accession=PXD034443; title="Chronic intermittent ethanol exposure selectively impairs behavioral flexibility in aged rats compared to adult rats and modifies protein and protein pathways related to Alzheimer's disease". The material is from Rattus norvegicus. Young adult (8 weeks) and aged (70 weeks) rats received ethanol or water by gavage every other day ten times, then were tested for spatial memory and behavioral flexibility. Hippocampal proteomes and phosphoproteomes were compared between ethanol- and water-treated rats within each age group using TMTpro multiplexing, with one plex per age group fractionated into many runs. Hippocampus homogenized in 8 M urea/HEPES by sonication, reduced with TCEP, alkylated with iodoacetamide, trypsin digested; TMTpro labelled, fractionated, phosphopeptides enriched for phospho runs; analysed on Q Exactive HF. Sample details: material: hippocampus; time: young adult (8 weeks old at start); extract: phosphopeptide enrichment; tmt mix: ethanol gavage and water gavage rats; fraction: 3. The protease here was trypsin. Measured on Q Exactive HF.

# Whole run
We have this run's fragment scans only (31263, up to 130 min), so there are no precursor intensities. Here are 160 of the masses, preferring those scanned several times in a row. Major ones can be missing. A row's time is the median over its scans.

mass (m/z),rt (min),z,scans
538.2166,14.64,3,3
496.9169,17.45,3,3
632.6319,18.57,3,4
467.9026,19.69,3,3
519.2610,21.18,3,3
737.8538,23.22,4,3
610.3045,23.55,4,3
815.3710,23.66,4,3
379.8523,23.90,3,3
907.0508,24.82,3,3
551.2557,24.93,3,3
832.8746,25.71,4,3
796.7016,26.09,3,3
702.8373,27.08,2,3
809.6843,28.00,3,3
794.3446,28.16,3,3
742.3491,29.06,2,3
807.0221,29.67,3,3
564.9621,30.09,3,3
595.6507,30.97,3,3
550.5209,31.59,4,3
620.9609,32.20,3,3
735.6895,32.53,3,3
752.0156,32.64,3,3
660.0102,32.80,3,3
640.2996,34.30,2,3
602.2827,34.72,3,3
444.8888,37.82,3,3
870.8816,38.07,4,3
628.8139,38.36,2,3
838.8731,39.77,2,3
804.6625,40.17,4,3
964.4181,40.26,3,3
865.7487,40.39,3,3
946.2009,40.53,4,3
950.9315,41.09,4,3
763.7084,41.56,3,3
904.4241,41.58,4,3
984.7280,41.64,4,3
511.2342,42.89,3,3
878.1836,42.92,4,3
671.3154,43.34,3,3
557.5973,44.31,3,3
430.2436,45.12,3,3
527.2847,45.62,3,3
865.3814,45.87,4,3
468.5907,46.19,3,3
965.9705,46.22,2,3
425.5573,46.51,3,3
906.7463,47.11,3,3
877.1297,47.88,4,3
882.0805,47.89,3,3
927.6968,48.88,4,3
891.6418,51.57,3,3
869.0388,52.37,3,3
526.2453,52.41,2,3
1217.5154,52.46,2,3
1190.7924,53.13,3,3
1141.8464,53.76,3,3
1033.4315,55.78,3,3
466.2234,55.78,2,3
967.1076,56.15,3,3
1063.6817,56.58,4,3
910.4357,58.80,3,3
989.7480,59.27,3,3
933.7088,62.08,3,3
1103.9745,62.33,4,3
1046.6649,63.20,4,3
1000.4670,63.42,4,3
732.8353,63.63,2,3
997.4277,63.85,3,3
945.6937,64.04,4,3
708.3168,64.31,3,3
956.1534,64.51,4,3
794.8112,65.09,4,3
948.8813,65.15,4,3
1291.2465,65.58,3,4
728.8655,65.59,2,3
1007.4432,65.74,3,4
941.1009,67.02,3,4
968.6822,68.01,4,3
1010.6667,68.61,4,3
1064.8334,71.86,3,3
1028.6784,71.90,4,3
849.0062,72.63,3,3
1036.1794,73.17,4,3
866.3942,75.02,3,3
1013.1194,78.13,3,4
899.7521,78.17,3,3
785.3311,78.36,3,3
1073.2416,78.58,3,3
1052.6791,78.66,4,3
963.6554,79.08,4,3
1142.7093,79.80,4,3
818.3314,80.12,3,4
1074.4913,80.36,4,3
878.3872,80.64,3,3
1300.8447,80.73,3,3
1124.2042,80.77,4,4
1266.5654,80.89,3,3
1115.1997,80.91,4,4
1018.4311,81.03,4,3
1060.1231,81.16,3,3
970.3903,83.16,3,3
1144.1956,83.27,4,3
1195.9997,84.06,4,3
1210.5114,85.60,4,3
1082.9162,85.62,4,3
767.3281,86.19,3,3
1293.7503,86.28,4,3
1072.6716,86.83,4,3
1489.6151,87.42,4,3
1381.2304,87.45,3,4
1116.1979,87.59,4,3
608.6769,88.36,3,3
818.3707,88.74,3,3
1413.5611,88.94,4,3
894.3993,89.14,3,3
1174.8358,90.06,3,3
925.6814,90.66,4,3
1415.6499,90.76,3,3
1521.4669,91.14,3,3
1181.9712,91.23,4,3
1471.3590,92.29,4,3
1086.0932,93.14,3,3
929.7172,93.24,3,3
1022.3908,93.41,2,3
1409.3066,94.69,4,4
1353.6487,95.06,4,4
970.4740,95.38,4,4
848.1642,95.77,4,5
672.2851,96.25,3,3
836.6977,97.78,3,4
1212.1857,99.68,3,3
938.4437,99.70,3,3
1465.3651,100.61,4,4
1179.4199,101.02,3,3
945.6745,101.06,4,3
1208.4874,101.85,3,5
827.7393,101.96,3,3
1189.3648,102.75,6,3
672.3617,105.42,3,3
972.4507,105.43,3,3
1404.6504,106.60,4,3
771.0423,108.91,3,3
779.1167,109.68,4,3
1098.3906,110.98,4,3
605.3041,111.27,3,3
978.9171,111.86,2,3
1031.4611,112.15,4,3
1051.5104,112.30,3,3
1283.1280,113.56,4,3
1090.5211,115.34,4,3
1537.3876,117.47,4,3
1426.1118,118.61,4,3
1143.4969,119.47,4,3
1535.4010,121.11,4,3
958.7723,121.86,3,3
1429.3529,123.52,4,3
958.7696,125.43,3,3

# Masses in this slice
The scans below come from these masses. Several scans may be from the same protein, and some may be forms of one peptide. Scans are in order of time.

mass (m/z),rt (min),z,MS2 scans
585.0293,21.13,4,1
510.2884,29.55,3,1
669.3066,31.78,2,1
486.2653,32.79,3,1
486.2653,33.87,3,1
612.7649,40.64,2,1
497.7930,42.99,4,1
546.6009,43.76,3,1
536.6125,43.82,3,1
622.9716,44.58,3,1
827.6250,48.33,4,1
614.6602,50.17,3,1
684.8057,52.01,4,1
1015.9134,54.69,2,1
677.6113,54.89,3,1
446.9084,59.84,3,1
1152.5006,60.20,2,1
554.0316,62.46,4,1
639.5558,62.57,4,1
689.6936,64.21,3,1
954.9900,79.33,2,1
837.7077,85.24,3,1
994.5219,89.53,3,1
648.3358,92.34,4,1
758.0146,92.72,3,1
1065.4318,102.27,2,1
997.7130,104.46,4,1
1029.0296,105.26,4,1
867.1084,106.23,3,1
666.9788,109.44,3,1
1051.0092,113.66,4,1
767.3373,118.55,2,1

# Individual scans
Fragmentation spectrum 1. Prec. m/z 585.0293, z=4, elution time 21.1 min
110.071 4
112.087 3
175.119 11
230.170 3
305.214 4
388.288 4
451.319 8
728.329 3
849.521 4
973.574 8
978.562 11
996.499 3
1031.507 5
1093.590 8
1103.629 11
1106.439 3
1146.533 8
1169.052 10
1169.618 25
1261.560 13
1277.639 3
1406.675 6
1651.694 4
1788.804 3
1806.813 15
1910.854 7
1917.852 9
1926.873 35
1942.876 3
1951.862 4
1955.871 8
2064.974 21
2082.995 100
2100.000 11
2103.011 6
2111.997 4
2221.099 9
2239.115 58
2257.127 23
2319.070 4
Likeliest peptide: (tmtpro)-ERNEES(ph)DDEQNRK(tmtpro) (90%)
Protein: Palmdelphin (Palmd, Q4KM62)
Fragment matches: 112.087 Imm-R-NH3; 305.214 intact tag; 451.319 y1; 849.521 y4; 978.562 y5; 1031.507 b6-H3PO4; 1093.590 y6; 1146.533 b7-H3PO4; 1169.052 p++; 1261.560 b8-H3PO4; 1277.639 y8-H3PO4; 1406.675 y9-H3PO4; 1788.804 b12-H3PO4

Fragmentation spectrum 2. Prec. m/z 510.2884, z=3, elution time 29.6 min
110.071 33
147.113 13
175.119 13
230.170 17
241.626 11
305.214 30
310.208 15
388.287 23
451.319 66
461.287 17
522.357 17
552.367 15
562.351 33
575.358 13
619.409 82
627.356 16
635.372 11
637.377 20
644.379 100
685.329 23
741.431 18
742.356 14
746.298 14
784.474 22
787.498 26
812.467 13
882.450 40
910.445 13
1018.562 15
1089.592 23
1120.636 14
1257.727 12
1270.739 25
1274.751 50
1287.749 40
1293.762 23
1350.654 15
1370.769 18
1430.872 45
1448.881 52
Likeliest peptide: (tmtpro)-RNS(ph)PAPAK(tmtpro) (99%)
Protein: p21-activated protein kinase-interacting protein 1 (Pak1ip1, F7FPY4)
Fragment matches: 305.214 intact tag; 310.208 y3++; 451.319 y1; 522.357 y2; 575.358 b2; 619.409 y3; 644.379 b3-H3PO4; 741.431 b4-H3PO4; 742.356 b3; 787.498 y5; 812.467 b5-H3PO4; 882.450 a5; 910.445 b5

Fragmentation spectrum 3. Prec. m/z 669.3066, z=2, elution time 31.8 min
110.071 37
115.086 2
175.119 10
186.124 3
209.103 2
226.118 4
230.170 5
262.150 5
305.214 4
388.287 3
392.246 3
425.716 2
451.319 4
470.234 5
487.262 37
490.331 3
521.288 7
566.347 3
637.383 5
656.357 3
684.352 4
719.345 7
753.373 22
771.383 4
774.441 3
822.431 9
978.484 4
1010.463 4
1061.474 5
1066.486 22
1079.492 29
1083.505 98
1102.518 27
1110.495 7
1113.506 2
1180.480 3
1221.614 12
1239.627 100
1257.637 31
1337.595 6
Likeliest peptide: (tmtpro)-SEYS(ph)PQSR (99%)
Protein: Zinc finger protein 318 (Zfp318, F1M0H0)
Fragment matches: 175.119 y1; 262.150 y2; 305.214 intact tag; 392.246 b1; 470.234 y4-NH3; 487.262 y4; 521.288 b2; 656.357 a3; 684.352 b3; 719.345 y6-H3PO4; 753.373 b4-H3PO4; 978.484 b6-H3PO4; 1337.595 p

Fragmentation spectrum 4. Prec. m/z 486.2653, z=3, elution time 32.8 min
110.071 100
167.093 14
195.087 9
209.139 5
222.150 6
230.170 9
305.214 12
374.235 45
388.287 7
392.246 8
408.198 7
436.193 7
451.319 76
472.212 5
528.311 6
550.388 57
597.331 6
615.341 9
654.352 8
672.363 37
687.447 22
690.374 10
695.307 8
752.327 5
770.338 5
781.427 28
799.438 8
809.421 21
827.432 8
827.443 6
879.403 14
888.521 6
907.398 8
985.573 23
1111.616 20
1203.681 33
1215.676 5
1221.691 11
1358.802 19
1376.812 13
Likeliest peptide: (tmtpro)-S(ph)PGSGHVK(tmtpro) (99%)
Protein: Tripartite motif-containing protein 2 (Trim2, D3ZQG6)
Fragment matches: 110.071 Imm-H; 167.093 internal-GH-CO; 195.087 internal-GH; 305.214 intact tag; 436.193 internal-PGSGH; 451.319 y1; 472.212 b1; 528.311 b3-H3PO4; 550.388 y2; 615.341 b4-H3PO4; 672.363 b5-H3PO4; 687.447 y3; 695.307 b4-H2O; 752.327 b5-H2O; 770.338 b5; 809.421 b6-H3PO4; 879.403 a6; 888.521 y6; 907.398 b6; 985.573 y7

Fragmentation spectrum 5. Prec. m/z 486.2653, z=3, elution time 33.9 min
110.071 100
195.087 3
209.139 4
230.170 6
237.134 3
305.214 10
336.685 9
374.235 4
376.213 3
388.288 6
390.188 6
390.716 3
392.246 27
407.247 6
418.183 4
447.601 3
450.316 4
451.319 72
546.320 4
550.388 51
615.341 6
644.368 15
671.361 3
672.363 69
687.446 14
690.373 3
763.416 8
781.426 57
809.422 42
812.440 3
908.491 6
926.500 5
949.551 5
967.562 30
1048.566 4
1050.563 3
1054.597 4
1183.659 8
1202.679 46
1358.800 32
The same precursor as scan 4. A modification may sit on another residue here, which would move the fragments between the two sites. Shared peaks include scan 4's y1, y2 and y3.
Likeliest peptide: (tmtpro)-SPGS(ph)GHVK(tmtpro) (99%)
Protein: Tripartite motif-containing protein 2 (Trim2, D3ZQG6)
Fragment matches: 110.071 Imm-H; 195.087 internal-GH; 209.139 internal-HV-CO; 237.134 internal-HV; 305.214 intact tag; 392.246 b1; 407.247 y5-H3PO4++; 451.319 y1; 546.320 b3; 550.388 y2; 615.341 b4-H3PO4; 672.363 b5-H3PO4; 687.446 y3; 809.422 b6-H3PO4; 908.491 b7-H3PO4; 967.562 y7-H3PO4

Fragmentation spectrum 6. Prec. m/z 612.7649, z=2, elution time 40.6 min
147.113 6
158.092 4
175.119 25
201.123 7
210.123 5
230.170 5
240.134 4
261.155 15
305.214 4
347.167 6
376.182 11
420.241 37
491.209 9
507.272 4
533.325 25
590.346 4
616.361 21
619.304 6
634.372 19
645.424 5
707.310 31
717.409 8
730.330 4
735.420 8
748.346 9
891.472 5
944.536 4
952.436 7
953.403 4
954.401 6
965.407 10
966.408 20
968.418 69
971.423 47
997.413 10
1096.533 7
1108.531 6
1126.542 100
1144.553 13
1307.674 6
Likeliest peptide: (tmtpro)-DSFGS(ph)GDR (98%)
Protein: Phospholipid phosphatase-related protein type 4 (Plppr4, Q7TMB7)
Fragment matches: 158.092 y1-NH3; 175.119 y1; 305.214 intact tag; 347.167 y3; 420.241 b1; 507.272 b2; 707.310 y7-H3PO4; 952.436 b7-H3PO4

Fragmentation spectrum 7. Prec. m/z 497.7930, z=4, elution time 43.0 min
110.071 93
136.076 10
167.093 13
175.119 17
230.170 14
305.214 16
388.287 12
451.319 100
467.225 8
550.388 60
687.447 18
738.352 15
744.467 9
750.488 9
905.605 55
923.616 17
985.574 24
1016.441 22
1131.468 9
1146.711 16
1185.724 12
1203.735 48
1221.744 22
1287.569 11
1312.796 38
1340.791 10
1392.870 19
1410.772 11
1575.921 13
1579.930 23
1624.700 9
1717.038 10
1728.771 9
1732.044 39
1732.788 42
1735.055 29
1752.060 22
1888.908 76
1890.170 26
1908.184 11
Compared with scan 4, the neutral mass is about 531.37 Da heavier. The peaks in common include that scan's y1, y2, y3 and y7.
Likeliest peptide: (tmtpro)-VK(tmtpro)S(ph)PGSGHVK(tmtpro) (95%)
Protein: Tripartite motif-containing protein 2 (Trim2, D3ZQG6)
Fragment matches: 110.071 Imm-H; 305.214 intact tag; 451.319 y1; 550.388 y2; 687.447 y3; 744.467 y4; 905.605 b3-H3PO4; 985.574 y7; 1146.711 b6-H3PO4; 1203.735 b7-H3PO4; 1340.791 b8-H3PO4

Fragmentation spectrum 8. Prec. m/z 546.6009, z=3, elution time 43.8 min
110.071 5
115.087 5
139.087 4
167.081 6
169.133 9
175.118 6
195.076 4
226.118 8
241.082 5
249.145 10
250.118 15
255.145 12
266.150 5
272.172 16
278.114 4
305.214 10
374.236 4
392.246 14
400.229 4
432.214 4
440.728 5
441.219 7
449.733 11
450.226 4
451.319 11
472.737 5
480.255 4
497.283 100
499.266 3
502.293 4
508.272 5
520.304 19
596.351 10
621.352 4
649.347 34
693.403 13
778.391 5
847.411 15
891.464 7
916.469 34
Likeliest peptide: (tmtpro)-SQEES(ph)PVPQPR (99%)
Protein: Tight junction protein 2 (Tjp2, A0ABK0LFN1)
Fragment matches: 175.118 y1; 226.118 internal-PQ; 249.145 y4++; 255.145 y2-NH3; 272.172 y2; 305.214 intact tag; 392.246 b1; 400.229 y3; 480.255 y4-NH3; 497.283 y4; 502.293 b2-H2O; 520.304 b2; 596.351 y5; 621.352 a3; 649.347 b3; 693.403 y6; 778.391 b4; 847.411 b5-H3PO4; 891.464 y8-H3PO4

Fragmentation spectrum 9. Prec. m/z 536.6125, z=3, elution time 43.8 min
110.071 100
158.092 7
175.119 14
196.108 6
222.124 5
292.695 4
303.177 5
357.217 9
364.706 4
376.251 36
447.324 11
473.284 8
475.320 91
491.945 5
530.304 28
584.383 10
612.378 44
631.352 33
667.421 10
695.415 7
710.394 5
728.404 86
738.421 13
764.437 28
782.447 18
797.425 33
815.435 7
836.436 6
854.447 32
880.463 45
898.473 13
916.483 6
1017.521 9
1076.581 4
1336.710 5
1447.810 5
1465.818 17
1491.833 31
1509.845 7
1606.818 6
Likeliest peptide: (tmtpro)-AVHTS(ph)PTGGLGAR (98%)
Protein: Phospholipid phosphatase-related protein type 4 (Plppr4, Q7TMB7)
Fragment matches: 110.071 Imm-H; 158.092 y1-NH3; 175.119 y1; 303.177 y3; 357.217 b4++; 364.706 y8++; 376.251 b1; 447.324 a2; 473.284 y5; 475.320 b2; 530.304 y6; 584.383 a3; 612.378 b3; 631.352 y7; 695.415 b4-H2O; 710.394 y8-H2O; 728.404 y8; 782.447 b5-H3PO4; 797.425 y9-H3PO4; 898.473 y10-H3PO4

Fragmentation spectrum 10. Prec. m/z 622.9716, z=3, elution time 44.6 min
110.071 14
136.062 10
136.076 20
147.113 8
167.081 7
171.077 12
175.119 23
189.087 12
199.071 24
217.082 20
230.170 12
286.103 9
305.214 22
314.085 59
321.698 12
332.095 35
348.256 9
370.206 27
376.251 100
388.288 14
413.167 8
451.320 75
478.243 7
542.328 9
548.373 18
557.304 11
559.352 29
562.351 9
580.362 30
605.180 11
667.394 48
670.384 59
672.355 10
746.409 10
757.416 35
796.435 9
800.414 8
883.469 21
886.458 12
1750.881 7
Likeliest peptide: (tmtpro)-APS(ph)QSESESEK(tmtpro) (85%); else (tmtpro)-APSQS(ph)ESESEK(tmtpro) (10%)
Localization is not certain.
Protein: Multiple PDZ domain protein (Mpdz, O55164)
Fragment matches for the first candidate: 189.087 internal-SE-CO; 199.071 internal-SE-H2O; 217.082 internal-SE; 305.214 intact tag; 348.256 a1; 376.251 b1; 451.320 y1; 542.328 b3-H3PO4; 562.351 y2-H2O; 580.362 y2; 667.394 y3; 670.384 b4-H3PO4; 757.416 b5-H3PO4; 796.435 y4; 883.469 y5; 886.458 b6-H3PO4

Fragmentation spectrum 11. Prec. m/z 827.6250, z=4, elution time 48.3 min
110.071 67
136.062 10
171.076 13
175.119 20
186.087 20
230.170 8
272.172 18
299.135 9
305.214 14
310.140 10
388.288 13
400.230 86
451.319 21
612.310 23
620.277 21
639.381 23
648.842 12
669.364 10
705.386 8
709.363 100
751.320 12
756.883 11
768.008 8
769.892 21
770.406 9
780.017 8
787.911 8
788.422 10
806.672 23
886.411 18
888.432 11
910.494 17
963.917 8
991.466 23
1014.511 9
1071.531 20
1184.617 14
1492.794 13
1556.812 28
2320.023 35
Likeliest peptide: (ac)-AGQPSHMPHGGS(ph)PNHLC(cam)HVLGPAHPPDPQR (90%)
Protein: Serine/threonine-protein kinase Nek6 (Nek6, P59895)
Fragment matches: 110.071 Imm-H; 171.076 b2; 175.119 y1; 186.087 internal-GQ; 299.135 b3; 310.140 internal-PPD; 400.230 y3; 612.310 y5; 620.277 b6; 709.363 y6; 751.320 b7; 963.917 b18-H3PO4++; 1014.511 y9; 1071.531 y10; 1184.617 y11

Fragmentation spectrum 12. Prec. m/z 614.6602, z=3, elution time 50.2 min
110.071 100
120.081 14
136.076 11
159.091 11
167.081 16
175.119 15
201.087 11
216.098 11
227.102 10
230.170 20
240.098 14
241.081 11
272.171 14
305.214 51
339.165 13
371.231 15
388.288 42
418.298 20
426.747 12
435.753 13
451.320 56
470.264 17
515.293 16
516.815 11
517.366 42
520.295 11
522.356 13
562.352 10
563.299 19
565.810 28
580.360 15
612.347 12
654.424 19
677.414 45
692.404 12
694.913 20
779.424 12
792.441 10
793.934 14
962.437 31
Likeliest peptide: (tmtpro)-IVHSES(ph)QPEK(tmtpro) (80%); else (tmtpro)-IVHS(ph)ESQPEK(tmtpro) (20%)
Localization is not certain.
Protein: Protein Shroom2 (Shroom2, Q7TP36)
Fragment matches for the first candidate: 110.071 Imm-H; 227.102 internal-PE; 305.214 intact tag; 371.231 b4++; 418.298 b1; 426.747 b5-H2O++; 435.753 b5++; 451.320 y1; 470.264 b6-H3PO4++; 517.366 b2; 562.352 y2-H2O; 580.360 y2; 654.424 b3; 677.414 y3

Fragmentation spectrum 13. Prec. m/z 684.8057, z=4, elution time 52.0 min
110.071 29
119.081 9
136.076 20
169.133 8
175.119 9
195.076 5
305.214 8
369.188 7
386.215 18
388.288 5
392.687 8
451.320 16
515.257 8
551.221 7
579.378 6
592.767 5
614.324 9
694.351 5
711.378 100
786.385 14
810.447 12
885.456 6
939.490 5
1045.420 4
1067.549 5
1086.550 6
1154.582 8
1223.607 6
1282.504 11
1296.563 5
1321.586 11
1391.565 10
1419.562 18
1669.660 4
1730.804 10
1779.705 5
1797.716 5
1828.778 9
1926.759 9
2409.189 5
Likeliest peptide: (tmtpro)-S(ph)RSS(ph)PSTDHYSQEVPVEPNR (45%); else (tmtpro)-SRS(ph)S(ph)PSTDHYSQEVPVEPNR (40%); else (tmtpro)-S(ph)RS(ph)SPSTDHYSQEVPVEPNR (10%)
Localization is not certain.
Protein: Protein Shroom2 (Shroom2, Q7TP36)
Fragment matches for the first candidate: 110.071 Imm-H; 136.076 Imm-Y; 175.119 y1; 305.214 intact tag; 369.188 y3-NH3; 386.215 y3; 392.687 b4-H3PO4++; 515.257 y4; 592.767 b8-H3PO4++; 614.324 y5; 694.351 y6-NH3; 711.378 y6; 810.447 y7; 939.490 y8; 1067.549 y9; 1154.582 y10; 1282.504 b8; 1321.586 b9-H3PO4; 1391.565 a9; 1419.562 b9; 1669.660 b11; 1779.705 b12-H2O; 1797.716 b12; 1828.778 b13-H3PO4; 1926.759 b13

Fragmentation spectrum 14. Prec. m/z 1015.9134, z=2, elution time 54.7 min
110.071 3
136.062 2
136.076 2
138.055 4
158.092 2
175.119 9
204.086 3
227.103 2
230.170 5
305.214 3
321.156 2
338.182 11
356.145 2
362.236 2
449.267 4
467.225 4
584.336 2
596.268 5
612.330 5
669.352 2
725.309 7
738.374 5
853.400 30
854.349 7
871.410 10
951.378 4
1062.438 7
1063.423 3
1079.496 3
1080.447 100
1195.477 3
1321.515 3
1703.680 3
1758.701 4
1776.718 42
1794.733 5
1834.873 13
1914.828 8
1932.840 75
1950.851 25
Likeliest peptide: (tmtpro)-GSYGS(ph)DPEEEEEYR (99%)
Protein: Tight junction protein 2 (Tjp2, A0ABK0LFN1)
Fragment matches: 136.076 Imm-Y; 158.092 y1-NH3; 175.119 y1; 227.103 internal-PE; 305.214 intact tag; 321.156 y2-NH3; 338.182 y2; 356.145 internal-PEE; 362.236 b1; 449.267 b2; 467.225 y3; 584.336 a3; 596.268 y4; 612.330 b3; 669.352 b4; 725.309 y5; 738.374 b5-H3PO4; 853.400 b6-H3PO4; 854.349 y6; 951.378 b6; 1062.438 y8-H2O; 1063.423 y8-NH3; 1079.496 b8-H3PO4; 1080.447 y8; 1195.477 y9; 1321.515 y11-H3PO4

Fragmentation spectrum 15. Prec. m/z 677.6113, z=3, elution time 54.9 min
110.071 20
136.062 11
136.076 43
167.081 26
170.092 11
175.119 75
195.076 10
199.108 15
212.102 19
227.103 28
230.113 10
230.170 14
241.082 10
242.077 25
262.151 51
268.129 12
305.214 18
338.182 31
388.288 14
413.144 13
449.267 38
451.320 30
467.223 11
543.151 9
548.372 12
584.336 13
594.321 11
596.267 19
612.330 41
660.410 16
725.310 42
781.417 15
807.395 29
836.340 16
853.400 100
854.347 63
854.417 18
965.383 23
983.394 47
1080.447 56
The same neutral mass as scan 14, in a different charge state and at about the same time. Recurring here: scan 14's b3, y1, y2, y3, y4, y5, y6 and y8.
Likeliest peptide: (tmtpro)-GSYGS(ph)DPEEEEEYR (99%)
Protein: Tight junction protein 2 (Tjp2, A0ABK0LFN1)
Fragment matches: 136.076 Imm-Y; 175.119 y1; 199.108 internal-PE-CO; 227.103 internal-PE; 305.214 intact tag; 338.182 y2; 449.267 b2; 467.223 y3; 584.336 a3; 594.321 b3-H2O; 596.267 y4; 612.330 b3; 725.310 y5; 853.400 b6-H3PO4; 854.347 y6; 965.383 y7-H2O; 983.394 y7; 1080.447 y8

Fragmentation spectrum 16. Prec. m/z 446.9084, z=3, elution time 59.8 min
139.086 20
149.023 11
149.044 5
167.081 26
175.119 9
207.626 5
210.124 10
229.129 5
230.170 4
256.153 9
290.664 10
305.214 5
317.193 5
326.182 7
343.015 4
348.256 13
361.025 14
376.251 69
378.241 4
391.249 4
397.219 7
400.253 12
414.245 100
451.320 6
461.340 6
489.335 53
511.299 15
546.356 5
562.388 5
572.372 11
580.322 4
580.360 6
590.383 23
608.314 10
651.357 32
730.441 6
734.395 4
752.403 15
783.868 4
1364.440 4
Likeliest peptide: (tmtpro)-ALTAS(ph)PPAAR (99%)
Protein: SH3 and multiple ankyrin repeat domains protein 1 (Shank1, Q9WV48)
Fragment matches: 175.119 y1; 207.626 y4++; 229.129 y2-NH3; 256.153 y5++; 290.664 y6-H3PO4++; 305.214 intact tag; 317.193 y3; 326.182 y7-H3PO4++; 348.256 a1; 376.251 b1; 397.219 y4-NH3; 414.245 y4; 461.340 a2; 489.335 b2; 511.299 y5; 562.388 a3; 572.372 b3-H2O; 580.322 y6-H3PO4; 590.383 b3; 651.357 y7-H3PO4; 730.441 b5-H3PO4; 752.403 y8-H3PO4

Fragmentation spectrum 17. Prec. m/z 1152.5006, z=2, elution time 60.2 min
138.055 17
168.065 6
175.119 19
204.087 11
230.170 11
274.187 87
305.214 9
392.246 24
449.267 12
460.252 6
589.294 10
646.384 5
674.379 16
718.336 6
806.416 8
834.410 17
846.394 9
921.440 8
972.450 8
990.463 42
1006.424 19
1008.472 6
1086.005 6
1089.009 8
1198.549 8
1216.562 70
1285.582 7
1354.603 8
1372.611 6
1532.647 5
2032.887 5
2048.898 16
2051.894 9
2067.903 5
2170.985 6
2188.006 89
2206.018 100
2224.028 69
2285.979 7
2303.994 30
Likeliest peptide: (tmtpro)-SGPQC(cam)SS(ph)PIC(cam)QEEADVR (99%)
Protein: Palmdelphin (Palmd, Q4KM62)
Fragment matches: 175.119 y1; 274.187 y2; 305.214 intact tag; 392.246 b1; 449.267 b2; 460.252 y4; 589.294 y5; 646.384 a4; 674.379 b4; 718.336 y6; 806.416 a5; 834.410 b5; 846.394 y7; 921.440 b6; 990.463 b7-H3PO4; 1006.424 y8; 1198.549 y10-H2O; 1216.562 y10; 1285.582 y11-H3PO4; 1372.611 y12-H3PO4; 1532.647 y13-H3PO4; 2303.994 p

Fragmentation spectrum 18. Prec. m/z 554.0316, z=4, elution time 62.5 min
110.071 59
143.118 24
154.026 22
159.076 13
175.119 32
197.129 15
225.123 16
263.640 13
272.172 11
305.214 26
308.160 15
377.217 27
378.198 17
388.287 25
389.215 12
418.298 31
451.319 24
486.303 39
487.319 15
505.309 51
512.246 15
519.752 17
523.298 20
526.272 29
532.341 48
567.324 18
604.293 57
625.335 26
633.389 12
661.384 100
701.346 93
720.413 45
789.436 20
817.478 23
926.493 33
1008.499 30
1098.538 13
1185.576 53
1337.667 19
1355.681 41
Likeliest peptide: (tmtpro)-INEVGLSGDHS(ph)PHPTIR (99%)
Protein: Protein Shroom2 (Shroom2, Q7TP36)
Fragment matches: 110.071 Imm-H; 175.119 y1; 305.214 intact tag; 418.298 b1; 486.303 y4; 532.341 b2; 633.389 a3; 661.384 b3; 720.413 y6; 789.436 y7-H3PO4; 817.478 b5; 926.493 y8-H3PO4; 1098.538 y10-H3PO4; 1185.576 y11-H3PO4; 1355.681 y13-H3PO4

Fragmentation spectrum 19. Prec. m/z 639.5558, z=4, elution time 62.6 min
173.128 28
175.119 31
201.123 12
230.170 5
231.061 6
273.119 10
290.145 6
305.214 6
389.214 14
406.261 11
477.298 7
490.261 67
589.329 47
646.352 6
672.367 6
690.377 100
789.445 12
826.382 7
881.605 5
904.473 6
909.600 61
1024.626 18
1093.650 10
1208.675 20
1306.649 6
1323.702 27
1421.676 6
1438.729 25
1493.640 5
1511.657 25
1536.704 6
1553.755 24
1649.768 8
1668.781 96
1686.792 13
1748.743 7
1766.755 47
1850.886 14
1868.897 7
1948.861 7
Likeliest peptide: (tmtpro)-TAK(tmtpro)DS(ph)DDDDDVTVTVDR (99%)
Protein: Syntaxin-1A (Stx1a, P32851)
Fragment matches: 173.128 internal-VT-CO; 175.119 y1; 201.123 internal-VT; 231.061 internal-DD; 273.119 y2-NH3; 290.145 y2; 305.214 intact tag; 389.214 y3; 406.261 b1; 477.298 b2; 490.261 y4; 589.329 y5; 672.367 y6-H2O; 690.377 y6; 789.445 y7; 881.605 a3; 904.473 y8; 909.600 b3; 1024.626 b4; 1093.650 b5-H3PO4; 1208.675 b6-H3PO4; 1306.649 b6; 1323.702 b7-H3PO4; 1421.676 b7; 1438.729 b8-H3PO4; 1536.704 b8; 1553.755 b9-H3PO4; 1668.781 b10-H3PO4; 1748.743 b10-H2O; 1766.755 b10; 1868.897 b12-H3PO4; 1948.861 b12-H2O

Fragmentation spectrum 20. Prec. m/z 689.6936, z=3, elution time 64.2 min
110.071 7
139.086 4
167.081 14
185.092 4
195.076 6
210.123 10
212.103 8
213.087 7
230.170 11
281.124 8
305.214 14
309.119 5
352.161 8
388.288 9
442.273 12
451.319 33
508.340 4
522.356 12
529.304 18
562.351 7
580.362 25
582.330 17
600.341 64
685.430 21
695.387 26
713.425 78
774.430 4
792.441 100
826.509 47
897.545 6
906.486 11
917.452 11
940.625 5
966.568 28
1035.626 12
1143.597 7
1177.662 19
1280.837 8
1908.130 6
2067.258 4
Likeliest peptide: (tmtpro)-HSAILAS(ph)PNPDEK(tmtpro) (90%)
Protein: Syntaxin-1A (Stx1a, P32851)
Fragment matches: 110.071 Imm-H; 185.092 internal-PD-CO; 212.103 internal-PN; 213.087 internal-PD; 305.214 intact tag; 442.273 b1; 451.319 y1; 529.304 b2; 562.351 y2-H2O; 580.362 y2; 582.330 b3-H2O; 600.341 b3; 685.430 a4; 695.387 y3; 713.425 b4; 774.430 y4-H2O; 792.441 y4; 826.509 b5; 897.545 b6; 906.486 y5; 966.568 b7-H3PO4; 1143.597 b8-H2O; 1177.662 b9-H3PO4

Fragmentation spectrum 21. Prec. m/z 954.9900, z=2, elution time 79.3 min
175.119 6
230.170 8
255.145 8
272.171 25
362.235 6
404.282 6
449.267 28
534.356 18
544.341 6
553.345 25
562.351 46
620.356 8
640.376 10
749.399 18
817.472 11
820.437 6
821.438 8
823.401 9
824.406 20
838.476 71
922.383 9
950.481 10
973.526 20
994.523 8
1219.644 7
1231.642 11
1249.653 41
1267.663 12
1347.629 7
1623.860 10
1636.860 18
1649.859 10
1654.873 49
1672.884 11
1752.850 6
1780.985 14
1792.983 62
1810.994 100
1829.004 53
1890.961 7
Likeliest peptide: (tmtpro)-GSIPSASS(ph)PTSPALPR (80%); else (tmtpro)-GSIPSAS(ph)SPTSPALPR (20%)
Localization is not certain.
Protein: SH3 and multiple ankyrin repeat domains protein 1 (Shank1, Q9WV48)
Fragment matches for the first candidate: 175.119 y1; 255.145 y2-NH3; 272.171 y2; 362.235 b1; 449.267 b2; 534.356 a3; 544.341 b3-H2O; 553.345 y5; 562.351 b3; 640.376 y6; 817.472 b6; 838.476 y8; 973.526 b8-H3PO4; 994.523 y10-H3PO4; 1249.653 y13-H3PO4; 1347.629 y13

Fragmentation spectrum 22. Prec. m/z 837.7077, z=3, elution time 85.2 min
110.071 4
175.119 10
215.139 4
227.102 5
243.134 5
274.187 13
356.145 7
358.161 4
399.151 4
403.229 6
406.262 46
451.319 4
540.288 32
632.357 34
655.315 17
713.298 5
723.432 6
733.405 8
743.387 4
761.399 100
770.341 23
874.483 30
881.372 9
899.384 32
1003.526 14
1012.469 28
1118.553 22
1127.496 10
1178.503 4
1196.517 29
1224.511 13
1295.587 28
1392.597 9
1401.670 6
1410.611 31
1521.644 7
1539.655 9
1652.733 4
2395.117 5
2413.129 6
Likeliest peptide: (tmtpro)-TPEELEDVS(ph)DLEDDHEVR (99%)
Protein: Catenin alpha 3 (Ctnna3, A0A0G2JX81)
Fragment matches: 110.071 Imm-H; 175.119 y1; 215.139 internal-EL-CO; 227.102 internal-PE; 243.134 internal-EL; 274.187 y2; 356.145 internal-PEE; 358.161 internal-LED; 403.229 y3; 406.262 b1; 540.288 y4; 632.357 b3; 655.315 y5; 713.298 internal-PEELED; 733.405 a4; 743.387 b4-H2O; 761.399 b4; 770.341 y6; 874.483 b5; 881.372 y7-H2O; 899.384 y7; 1003.526 b6; 1012.469 y8; 1118.553 b7; 1127.496 y9; 1196.517 y10-H3PO4; 1295.587 y11-H3PO4; 1401.670 b10-H3PO4; 1410.611 y12-H3PO4; 1539.655 y13-H3PO4; 1652.733 y14-H3PO4

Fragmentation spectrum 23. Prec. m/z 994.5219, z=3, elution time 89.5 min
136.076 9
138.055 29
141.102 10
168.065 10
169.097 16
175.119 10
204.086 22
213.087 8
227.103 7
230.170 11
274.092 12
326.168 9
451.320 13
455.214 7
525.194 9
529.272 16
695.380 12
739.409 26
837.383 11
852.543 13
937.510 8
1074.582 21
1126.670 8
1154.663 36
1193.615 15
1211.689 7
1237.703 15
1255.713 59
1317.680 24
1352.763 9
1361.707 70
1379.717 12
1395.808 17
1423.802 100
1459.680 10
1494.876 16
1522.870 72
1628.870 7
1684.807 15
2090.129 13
Likeliest peptide: (tmtpro)-K(tmtpro)DSSQTPAVPAPDLEPIPS(ph)TSR (40%); else (tmtpro)-K(tmtpro)DSSQTPAVPAPDLEPIPSTS(ph)R (30%); else (tmtpro)-K(tmtpro)DSSQTPAVPAPDLEPIPST(ph)SR (15%)
Localization is not certain.
Protein: Multiple PDZ domain protein (Mpdz, O55164)
Fragment matches for the first candidate: 141.102 internal-PA-CO; 169.097 internal-PA; 175.119 y1; 213.087 internal-PD; 227.103 internal-EP; 326.168 internal-PDL; 455.214 internal-PDLE; 529.272 y5-H3PO4; 739.409 y7-H3PO4; 837.383 y7; 852.543 b2; 1126.670 a5; 1154.663 b5; 1193.615 y11-H3PO4; 1237.703 b6-H2O; 1255.713 b6; 1352.763 b7; 1361.707 y13-H3PO4; 1395.808 a8; 1423.802 b8; 1459.680 y13; 1494.876 a9; 1522.870 b9; 1628.870 y16-H3PO4

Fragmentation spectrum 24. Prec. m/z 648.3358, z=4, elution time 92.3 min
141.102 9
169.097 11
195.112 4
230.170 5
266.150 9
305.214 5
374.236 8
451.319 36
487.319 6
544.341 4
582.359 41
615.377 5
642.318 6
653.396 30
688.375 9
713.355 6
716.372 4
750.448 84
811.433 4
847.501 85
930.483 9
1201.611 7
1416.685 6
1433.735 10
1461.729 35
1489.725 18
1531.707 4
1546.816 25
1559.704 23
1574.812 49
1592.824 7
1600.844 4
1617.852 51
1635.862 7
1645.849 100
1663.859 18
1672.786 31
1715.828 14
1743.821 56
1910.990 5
Likeliest peptide: (tmtpro)-S(ph)IGAAEDDRPYLAPPAMK(tmtpro) (99%)
Protein: SH3 and multiple ankyrin repeat domains protein 1 (Shank1, Q9WV48)
Fragment matches: 141.102 internal-AP-CO; 169.097 internal-AP; 195.112 internal-PP; 266.150 internal-APP; 305.214 intact tag; 451.319 y1; 487.319 b2-H3PO4; 544.341 b3-H3PO4; 582.359 y2; 615.377 b4-H3PO4; 642.318 b3; 653.396 y3; 713.355 b4; 750.448 y4; 847.501 y5; 930.483 b7-H3PO4; 1201.611 b9-H3PO4; 1461.729 b11-H3PO4; 1531.707 a11; 1559.704 b11; 1574.812 b12-H3PO4; 1645.849 b13-H3PO4; 1672.786 b12; 1715.828 a13; 1743.821 b13; 1910.990 b16-H3PO4

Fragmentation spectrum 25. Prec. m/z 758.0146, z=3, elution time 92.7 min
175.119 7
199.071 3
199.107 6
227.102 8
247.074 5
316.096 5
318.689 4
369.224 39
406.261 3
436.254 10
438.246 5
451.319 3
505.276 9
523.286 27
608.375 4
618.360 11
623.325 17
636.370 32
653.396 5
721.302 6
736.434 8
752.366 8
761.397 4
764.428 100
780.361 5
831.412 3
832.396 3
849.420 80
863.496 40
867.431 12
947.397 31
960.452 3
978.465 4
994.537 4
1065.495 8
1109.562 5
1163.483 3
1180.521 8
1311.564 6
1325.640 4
Likeliest peptide: (tmtpro)-MSLQVMDSEPEGQS(ph)PPR (99%)
Protein: Phospholipid phosphatase-related protein type 4 (Plppr4, Q7TMB7)
Fragment matches: 175.119 y1; 199.107 internal-EP-CO; 227.102 internal-EP; 247.074 internal-MD; 369.224 y3; 436.254 b1; 438.246 y4-H3PO4; 505.276 b2-H2O; 523.286 b2; 608.375 a3; 618.360 b3-H2O; 623.325 y6-H3PO4; 636.370 b3; 721.302 y6; 736.434 a4; 752.366 y7-H3PO4; 764.428 b4; 849.420 y8-H3PO4; 863.496 b5; 947.397 y8; 978.465 y9-H3PO4; 994.537 b6; 1065.495 y10-H3PO4; 1109.562 b7; 1180.521 y11-H3PO4; 1311.564 y12-H3PO4; 1325.640 b9

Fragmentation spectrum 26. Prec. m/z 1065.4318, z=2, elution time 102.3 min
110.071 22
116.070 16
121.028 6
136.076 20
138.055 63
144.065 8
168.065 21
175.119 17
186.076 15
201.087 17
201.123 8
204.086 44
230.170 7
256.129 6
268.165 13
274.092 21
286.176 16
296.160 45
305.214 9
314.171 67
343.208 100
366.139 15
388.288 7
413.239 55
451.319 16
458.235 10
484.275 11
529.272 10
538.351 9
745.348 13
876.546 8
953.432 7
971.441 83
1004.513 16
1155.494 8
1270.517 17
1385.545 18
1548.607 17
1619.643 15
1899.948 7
Likeliest peptide: (ac)-ASLVAYDDS(ph)DPESEADPAR (99%)
Protein: WD repeat domain 25 (ENSRNOG00000066526, A0A8I6A8M5)
Fragment matches: 136.076 Imm-Y; 175.119 y1; 201.087 b2; 201.123 internal-SL; 286.176 a3; 296.160 b3-H2O; 314.171 b3; 343.208 y3; 413.239 b4; 458.235 y4; 484.275 b5; 529.272 y5; 745.348 y7; 953.432 y9-H2O; 971.441 y9; 1155.494 y11-H3PO4; 1270.517 y12-H3PO4; 1385.545 y13-H3PO4; 1548.607 y14-H3PO4; 1619.643 y15-H3PO4

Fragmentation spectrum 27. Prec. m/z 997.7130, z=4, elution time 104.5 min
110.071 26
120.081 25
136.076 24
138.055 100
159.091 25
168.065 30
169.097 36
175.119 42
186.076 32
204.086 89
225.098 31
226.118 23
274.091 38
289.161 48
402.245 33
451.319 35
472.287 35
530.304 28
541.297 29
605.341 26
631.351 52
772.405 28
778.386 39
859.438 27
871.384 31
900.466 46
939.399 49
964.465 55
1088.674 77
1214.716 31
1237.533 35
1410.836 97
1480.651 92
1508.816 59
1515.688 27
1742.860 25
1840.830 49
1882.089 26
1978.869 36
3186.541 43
Likeliest peptide: (tmtpro)-HNSFS(ph)PNSPQFNVSSPALLEEDNQWM(ox)TQINR (40%); else (tmtpro)-HNS(ph)FSPNSPQFNVSSPALLEEDNQWM(ox)TQINR (40%); else (tmtpro)-HNSFSPNS(ph)PQFNVSSPALLEEDNQWM(ox)TQINR (5%)
Localization is not certain.
Protein: N-terminal EF-hand calcium-binding protein 1 (Necab1, Q9ESB5)
Fragment matches for the first candidate: 110.071 Imm-H; 120.081 Imm-F; 159.091 Imm-W; 169.097 internal-PA; 175.119 y1; 226.118 internal-PQ; 289.161 y2; 402.245 y3; 530.304 y4; 631.351 y5; 772.405 b4-H2O; 778.386 y6; 859.438 b5-H3PO4; 871.384 b12++; 900.466 y7-CH4SO; 939.399 b5-H2O; 964.465 y7; 1237.533 b8-H2O; 1480.651 b10; 1515.688 y12-CH4SO; 1742.860 b13-H3PO4; 1840.830 b13

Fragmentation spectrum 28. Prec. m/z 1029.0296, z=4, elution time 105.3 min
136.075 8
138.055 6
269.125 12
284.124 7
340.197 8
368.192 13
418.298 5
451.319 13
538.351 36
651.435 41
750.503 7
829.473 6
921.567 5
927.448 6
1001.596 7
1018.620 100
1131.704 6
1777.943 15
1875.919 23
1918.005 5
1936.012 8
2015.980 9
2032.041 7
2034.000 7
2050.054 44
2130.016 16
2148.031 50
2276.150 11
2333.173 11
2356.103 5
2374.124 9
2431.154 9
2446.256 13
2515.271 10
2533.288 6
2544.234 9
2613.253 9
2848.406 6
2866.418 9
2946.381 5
Likeliest peptide: (tmtpro)-IS(ph)LNDEEEEK(tmtpro)GTNPEGLSYSTLPGNVISK(tmtpro) (99%)
Protein: Adhesion G protein-coupled receptor B3 (Adgrb3, D4A831)
Fragment matches: 136.075 Imm-Y; 269.125 internal-PGN; 284.124 internal-PEG; 368.192 internal-PGNV; 418.298 b1; 451.319 y1; 538.351 y2; 651.435 y3; 750.503 y4; 829.473 b5-H3PO4; 921.567 y6; 927.448 b5; 1001.596 y7-NH3; 1018.620 y7; 1131.704 y8; 1777.943 b10-H3PO4; 1875.919 b10; 1936.012 b12-H3PO4; 2015.980 b12-H2O; 2034.000 b12; 2050.054 b13-H3PO4; 2130.016 b13-H2O; 2148.031 b13; 2276.150 b15-H3PO4; 2333.173 b16-H3PO4; 2356.103 b15-H2O; 2374.124 b15; 2431.154 b16; 2446.256 b17-H3PO4; 2533.288 b18-H3PO4; 2544.234 b17; 2613.253 b18-H2O

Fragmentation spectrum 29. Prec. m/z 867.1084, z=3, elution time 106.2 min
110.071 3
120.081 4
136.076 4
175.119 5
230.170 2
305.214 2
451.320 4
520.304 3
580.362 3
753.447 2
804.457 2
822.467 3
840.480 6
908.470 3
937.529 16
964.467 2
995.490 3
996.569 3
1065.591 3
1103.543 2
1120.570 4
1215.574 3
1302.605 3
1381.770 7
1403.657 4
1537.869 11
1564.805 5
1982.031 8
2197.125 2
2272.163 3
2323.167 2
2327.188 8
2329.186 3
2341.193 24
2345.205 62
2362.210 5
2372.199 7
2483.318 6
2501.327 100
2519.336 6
Likeliest peptide: (tmtpro)-SQPS(ph)YDRPSFLPPGPGLMLR (85%); else something else (15%)
Protein: SH3 and multiple ankyrin repeat domains protein 1 (Shank1, Q9WV48)
Fragment matches: 120.081 Imm-F; 136.076 Imm-Y; 175.119 y1; 305.214 intact tag; 520.304 b2; 840.480 y8; 937.529 y9; 964.467 b6-H3PO4; 1120.570 b7-H3PO4; 1381.770 y13; 1537.869 y14; 1564.805 b11-H3PO4; 1982.031 y18-H3PO4

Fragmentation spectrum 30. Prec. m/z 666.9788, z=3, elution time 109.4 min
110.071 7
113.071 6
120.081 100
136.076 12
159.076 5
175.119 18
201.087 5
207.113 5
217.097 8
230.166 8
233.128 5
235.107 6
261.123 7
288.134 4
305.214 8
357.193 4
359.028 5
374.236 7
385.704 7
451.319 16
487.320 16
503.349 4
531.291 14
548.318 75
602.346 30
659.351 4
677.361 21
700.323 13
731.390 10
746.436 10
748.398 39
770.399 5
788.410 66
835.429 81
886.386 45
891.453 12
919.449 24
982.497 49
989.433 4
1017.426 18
Likeliest peptide: (tmtpro)-S(ph)IDEGMFSAEPYLR (99%)
Protein: SH3 and multiple ankyrin repeat domains protein 1 (Shank1, Q9WV48)
Fragment matches: 120.081 Imm-F; 136.076 Imm-Y; 159.076 internal-SA; 175.119 y1; 201.087 internal-AE; 207.113 internal-FS-CO; 217.097 internal-FS-H2O; 233.128 internal-PY-CO; 235.107 internal-FS; 261.123 internal-PY; 305.214 intact tag; 487.320 b2-H3PO4; 531.291 y4-NH3; 548.318 y4; 602.346 b3-H3PO4; 659.351 y5-H2O; 677.361 y5; 700.323 b3; 731.390 b4-H3PO4; 748.398 y6; 788.410 b5-H3PO4; 835.429 y7; 886.386 b5; 919.449 b6-H3PO4; 982.497 y8; 989.433 a6; 1017.426 b6

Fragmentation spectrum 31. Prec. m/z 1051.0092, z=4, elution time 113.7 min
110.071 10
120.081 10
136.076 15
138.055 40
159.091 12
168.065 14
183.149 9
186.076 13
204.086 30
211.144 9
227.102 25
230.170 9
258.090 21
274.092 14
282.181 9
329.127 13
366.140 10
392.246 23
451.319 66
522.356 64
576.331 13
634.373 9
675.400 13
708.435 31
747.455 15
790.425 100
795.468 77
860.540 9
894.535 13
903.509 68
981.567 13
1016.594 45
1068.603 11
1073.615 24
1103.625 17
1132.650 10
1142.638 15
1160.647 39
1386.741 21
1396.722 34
Likeliest peptide: (tmtpro)-SPSVDLLGSPEPLATQQS(ph)PEEEEPC(cam)ASSVSWAK(tmtpro) (90%); else (tmtpro)-SPSVDLLGSPEPLAT(ph)QQSPEEEEPC(cam)ASSVSWAK(tmtpro) (10%)
Localization is not certain.
Protein: Mitochondrial antiviral-signaling protein (Mavs, Q66HG9)
Fragment matches for the first candidate: 159.091 Imm-W; 183.149 internal-PL-CO; 211.144 internal-PL; 227.102 internal-PE; 258.090 internal-PC(cam); 282.181 internal-PLA; 329.127 internal-PC(cam)A; 392.246 b1; 451.319 y1; 522.356 y2; 576.331 b3; 675.400 b4; 708.435 y3; 790.425 b5; 795.468 y4; 894.535 y5; 903.509 b6; 981.567 y6; 1016.594 b7; 1068.603 y7; 1073.615 b8; 1132.650 a9; 1142.638 b9-H2O; 1160.647 b9; 1386.741 b11; 1396.722 y10

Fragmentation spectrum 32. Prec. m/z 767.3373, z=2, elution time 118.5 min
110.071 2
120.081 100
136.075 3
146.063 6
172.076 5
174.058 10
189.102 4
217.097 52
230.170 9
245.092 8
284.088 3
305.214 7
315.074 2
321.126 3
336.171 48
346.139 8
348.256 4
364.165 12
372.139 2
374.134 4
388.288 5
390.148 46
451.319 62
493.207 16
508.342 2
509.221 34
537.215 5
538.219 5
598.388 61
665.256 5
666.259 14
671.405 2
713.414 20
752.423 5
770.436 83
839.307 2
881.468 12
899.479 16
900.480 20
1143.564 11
Likeliest peptide: (ac)-MFS(ph)FEGDFK(tmtpro) (99%)
Protein: Ubiquitin-protein ligase E3C (Ube3c, D3ZHB7)
Fragment matches: 120.081 Imm-F; 146.063 a1; 174.058 b1; 305.214 intact tag; 315.074 internal-FS(ph); 321.126 b2; 390.148 b3-H3PO4; 451.319 y1; 537.215 b4-H3PO4; 598.388 y2; 666.259 b5-H3PO4; 713.414 y3; 752.423 y4-H2O; 770.436 y4; 881.468 y5-H2O; 899.479 y5

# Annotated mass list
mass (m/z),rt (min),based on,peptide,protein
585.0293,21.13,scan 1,(tmtpro)-ERNEES(ph)DDEQNRK(tmtpro),Palmd
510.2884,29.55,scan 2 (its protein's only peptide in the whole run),(tmtpro)-RNS(ph)PAPAK(tmtpro),Pak1ip1 (rests on one peptide)
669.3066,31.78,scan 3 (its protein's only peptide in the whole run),(tmtpro)-SEYS(ph)PQSR,Zfp318 (rests on one peptide)
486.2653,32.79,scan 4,(tmtpro)-S(ph)PGSGHVK(tmtpro),Trim2
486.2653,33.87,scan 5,(tmtpro)-SPGS(ph)GHVK(tmtpro),Trim2
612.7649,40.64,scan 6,(tmtpro)-DSFGS(ph)GDR,Plppr4
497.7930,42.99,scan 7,(tmtpro)-VK(tmtpro)S(ph)PGSGHVK(tmtpro),Trim2
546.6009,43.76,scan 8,(tmtpro)-SQEES(ph)PVPQPR,Tjp2
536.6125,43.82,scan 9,(tmtpro)-AVHTS(ph)PTGGLGAR,Plppr4
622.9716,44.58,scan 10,(tmtpro)-APS(ph)QSESESEK(tmtpro) (site uncertain),Mpdz
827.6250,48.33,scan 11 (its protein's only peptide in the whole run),(ac)-AGQPSHMPHGGS(ph)PNHLC(cam)HVLGPAHPPDPQR,Nek6 (rests on one peptide)
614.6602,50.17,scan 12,(tmtpro)-IVHSES(ph)QPEK(tmtpro) (site uncertain),Shroom2
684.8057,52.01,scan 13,(tmtpro)-S(ph)RSS(ph)PSTDHYSQEVPVEPNR (site uncertain),Shroom2
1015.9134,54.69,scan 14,(tmtpro)-GSYGS(ph)DPEEEEEYR,Tjp2
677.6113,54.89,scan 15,(tmtpro)-GSYGS(ph)DPEEEEEYR,Tjp2
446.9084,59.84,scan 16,(tmtpro)-ALTAS(ph)PPAAR,Shank1
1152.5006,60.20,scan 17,(tmtpro)-SGPQC(cam)SS(ph)PIC(cam)QEEADVR,Palmd
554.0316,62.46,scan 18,(tmtpro)-INEVGLSGDHS(ph)PHPTIR,Shroom2
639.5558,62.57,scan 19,(tmtpro)-TAK(tmtpro)DS(ph)DDDDDVTVTVDR,Stx1a
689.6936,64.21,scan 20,(tmtpro)-HSAILAS(ph)PNPDEK(tmtpro),Stx1a
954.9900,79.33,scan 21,(tmtpro)-GSIPSASS(ph)PTSPALPR (site uncertain),Shank1
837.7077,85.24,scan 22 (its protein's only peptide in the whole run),(tmtpro)-TPEELEDVS(ph)DLEDDHEVR,Ctnna3 (rests on one peptide)
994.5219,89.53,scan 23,(tmtpro)-K(tmtpro)DSSQTPAVPAPDLEPIPS(ph)TSR (site uncertain),Mpdz
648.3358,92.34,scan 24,(tmtpro)-S(ph)IGAAEDDRPYLAPPAMK(tmtpro),Shank1
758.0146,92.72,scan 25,(tmtpro)-MSLQVMDSEPEGQS(ph)PPR,Plppr4
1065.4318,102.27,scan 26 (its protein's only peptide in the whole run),(ac)-ASLVAYDDS(ph)DPESEADPAR,WD repeat domain 25 (A0A8I6A8M5) (rests on one peptide)
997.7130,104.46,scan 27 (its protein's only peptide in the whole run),(tmtpro)-HNSFS(ph)PNSPQFNVSSPALLEEDNQWM(ox)TQINR (site uncertain),Necab1 (rests on one peptide)
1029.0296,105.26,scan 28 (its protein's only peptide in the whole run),(tmtpro)-IS(ph)LNDEEEEK(tmtpro)GTNPEGLSYSTLPGNVISK(tmtpro),Adgrb3 (rests on one peptide)
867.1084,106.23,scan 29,(tmtpro)-SQPS(ph)YDRPSFLPPGPGLMLR,Shank1
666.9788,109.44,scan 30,(tmtpro)-S(ph)IDEGMFSAEPYLR,Shank1
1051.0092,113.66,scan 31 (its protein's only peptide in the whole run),(tmtpro)-SPSVDLLGSPEPLATQQS(ph)PEEEEPC(cam)ASSVSWAK(tmtpro) (site uncertain),Mavs (rests on one peptide)
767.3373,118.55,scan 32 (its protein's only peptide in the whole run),(ac)-MFS(ph)FEGDFK(tmtpro),Ube3c (rests on one peptide)

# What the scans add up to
- Scans 1 and 17: 2 peptides of Palmdelphin (Palmd, Q4KM62). These scans cover residues 158-170 and 380-396 of its 551 residues.
- Scans 4, 5 and 7: 2 peptides of Tripartite motif-containing protein 2 (Trim2, D3ZQG6). These scans cover residues 438-447 of its 744 residues.
- Scans 6, 9 and 25: 3 peptides of Phospholipid phosphatase-related protein type 4 (Plppr4, Q7TMB7). These scans cover residues 33-45, 461-477 and 681-688 of its 766 residues.
- Scans 8, 14 and 15: 2 peptides of Tight junction protein 2 (Tjp2, A0ABK0LFN1). These scans cover residues 527-537 and 1198-1211 of its 1234 residues.
- Scans 10 and 23: 2 peptides of Multiple PDZ domain protein (Mpdz, O55164). These scans cover residues 1268-1278 and 1569-1590 of its 2054 residues.
- Scans 12, 13 and 18: 3 peptides of Protein Shroom2 (Shroom2, Q7TP36). These scans cover residues 673-689, 828-847 and 991-1000 of its 1423 residues.
- Scans 16, 21, 24, 29 and 30: 5 peptides of SH3 and multiple ankyrin repeat domains protein 1 (Shank1, Q9WV48). These scans cover residues 876-895, 898-915, 1131-1146, 1291-1304 and 1438-1447 of its 2167 residues.
- Scans 19 and 20: 2 peptides of Syntaxin-1A (Stx1a, P32851). These scans cover residues 10-26 and 58-70 of its 288 residues.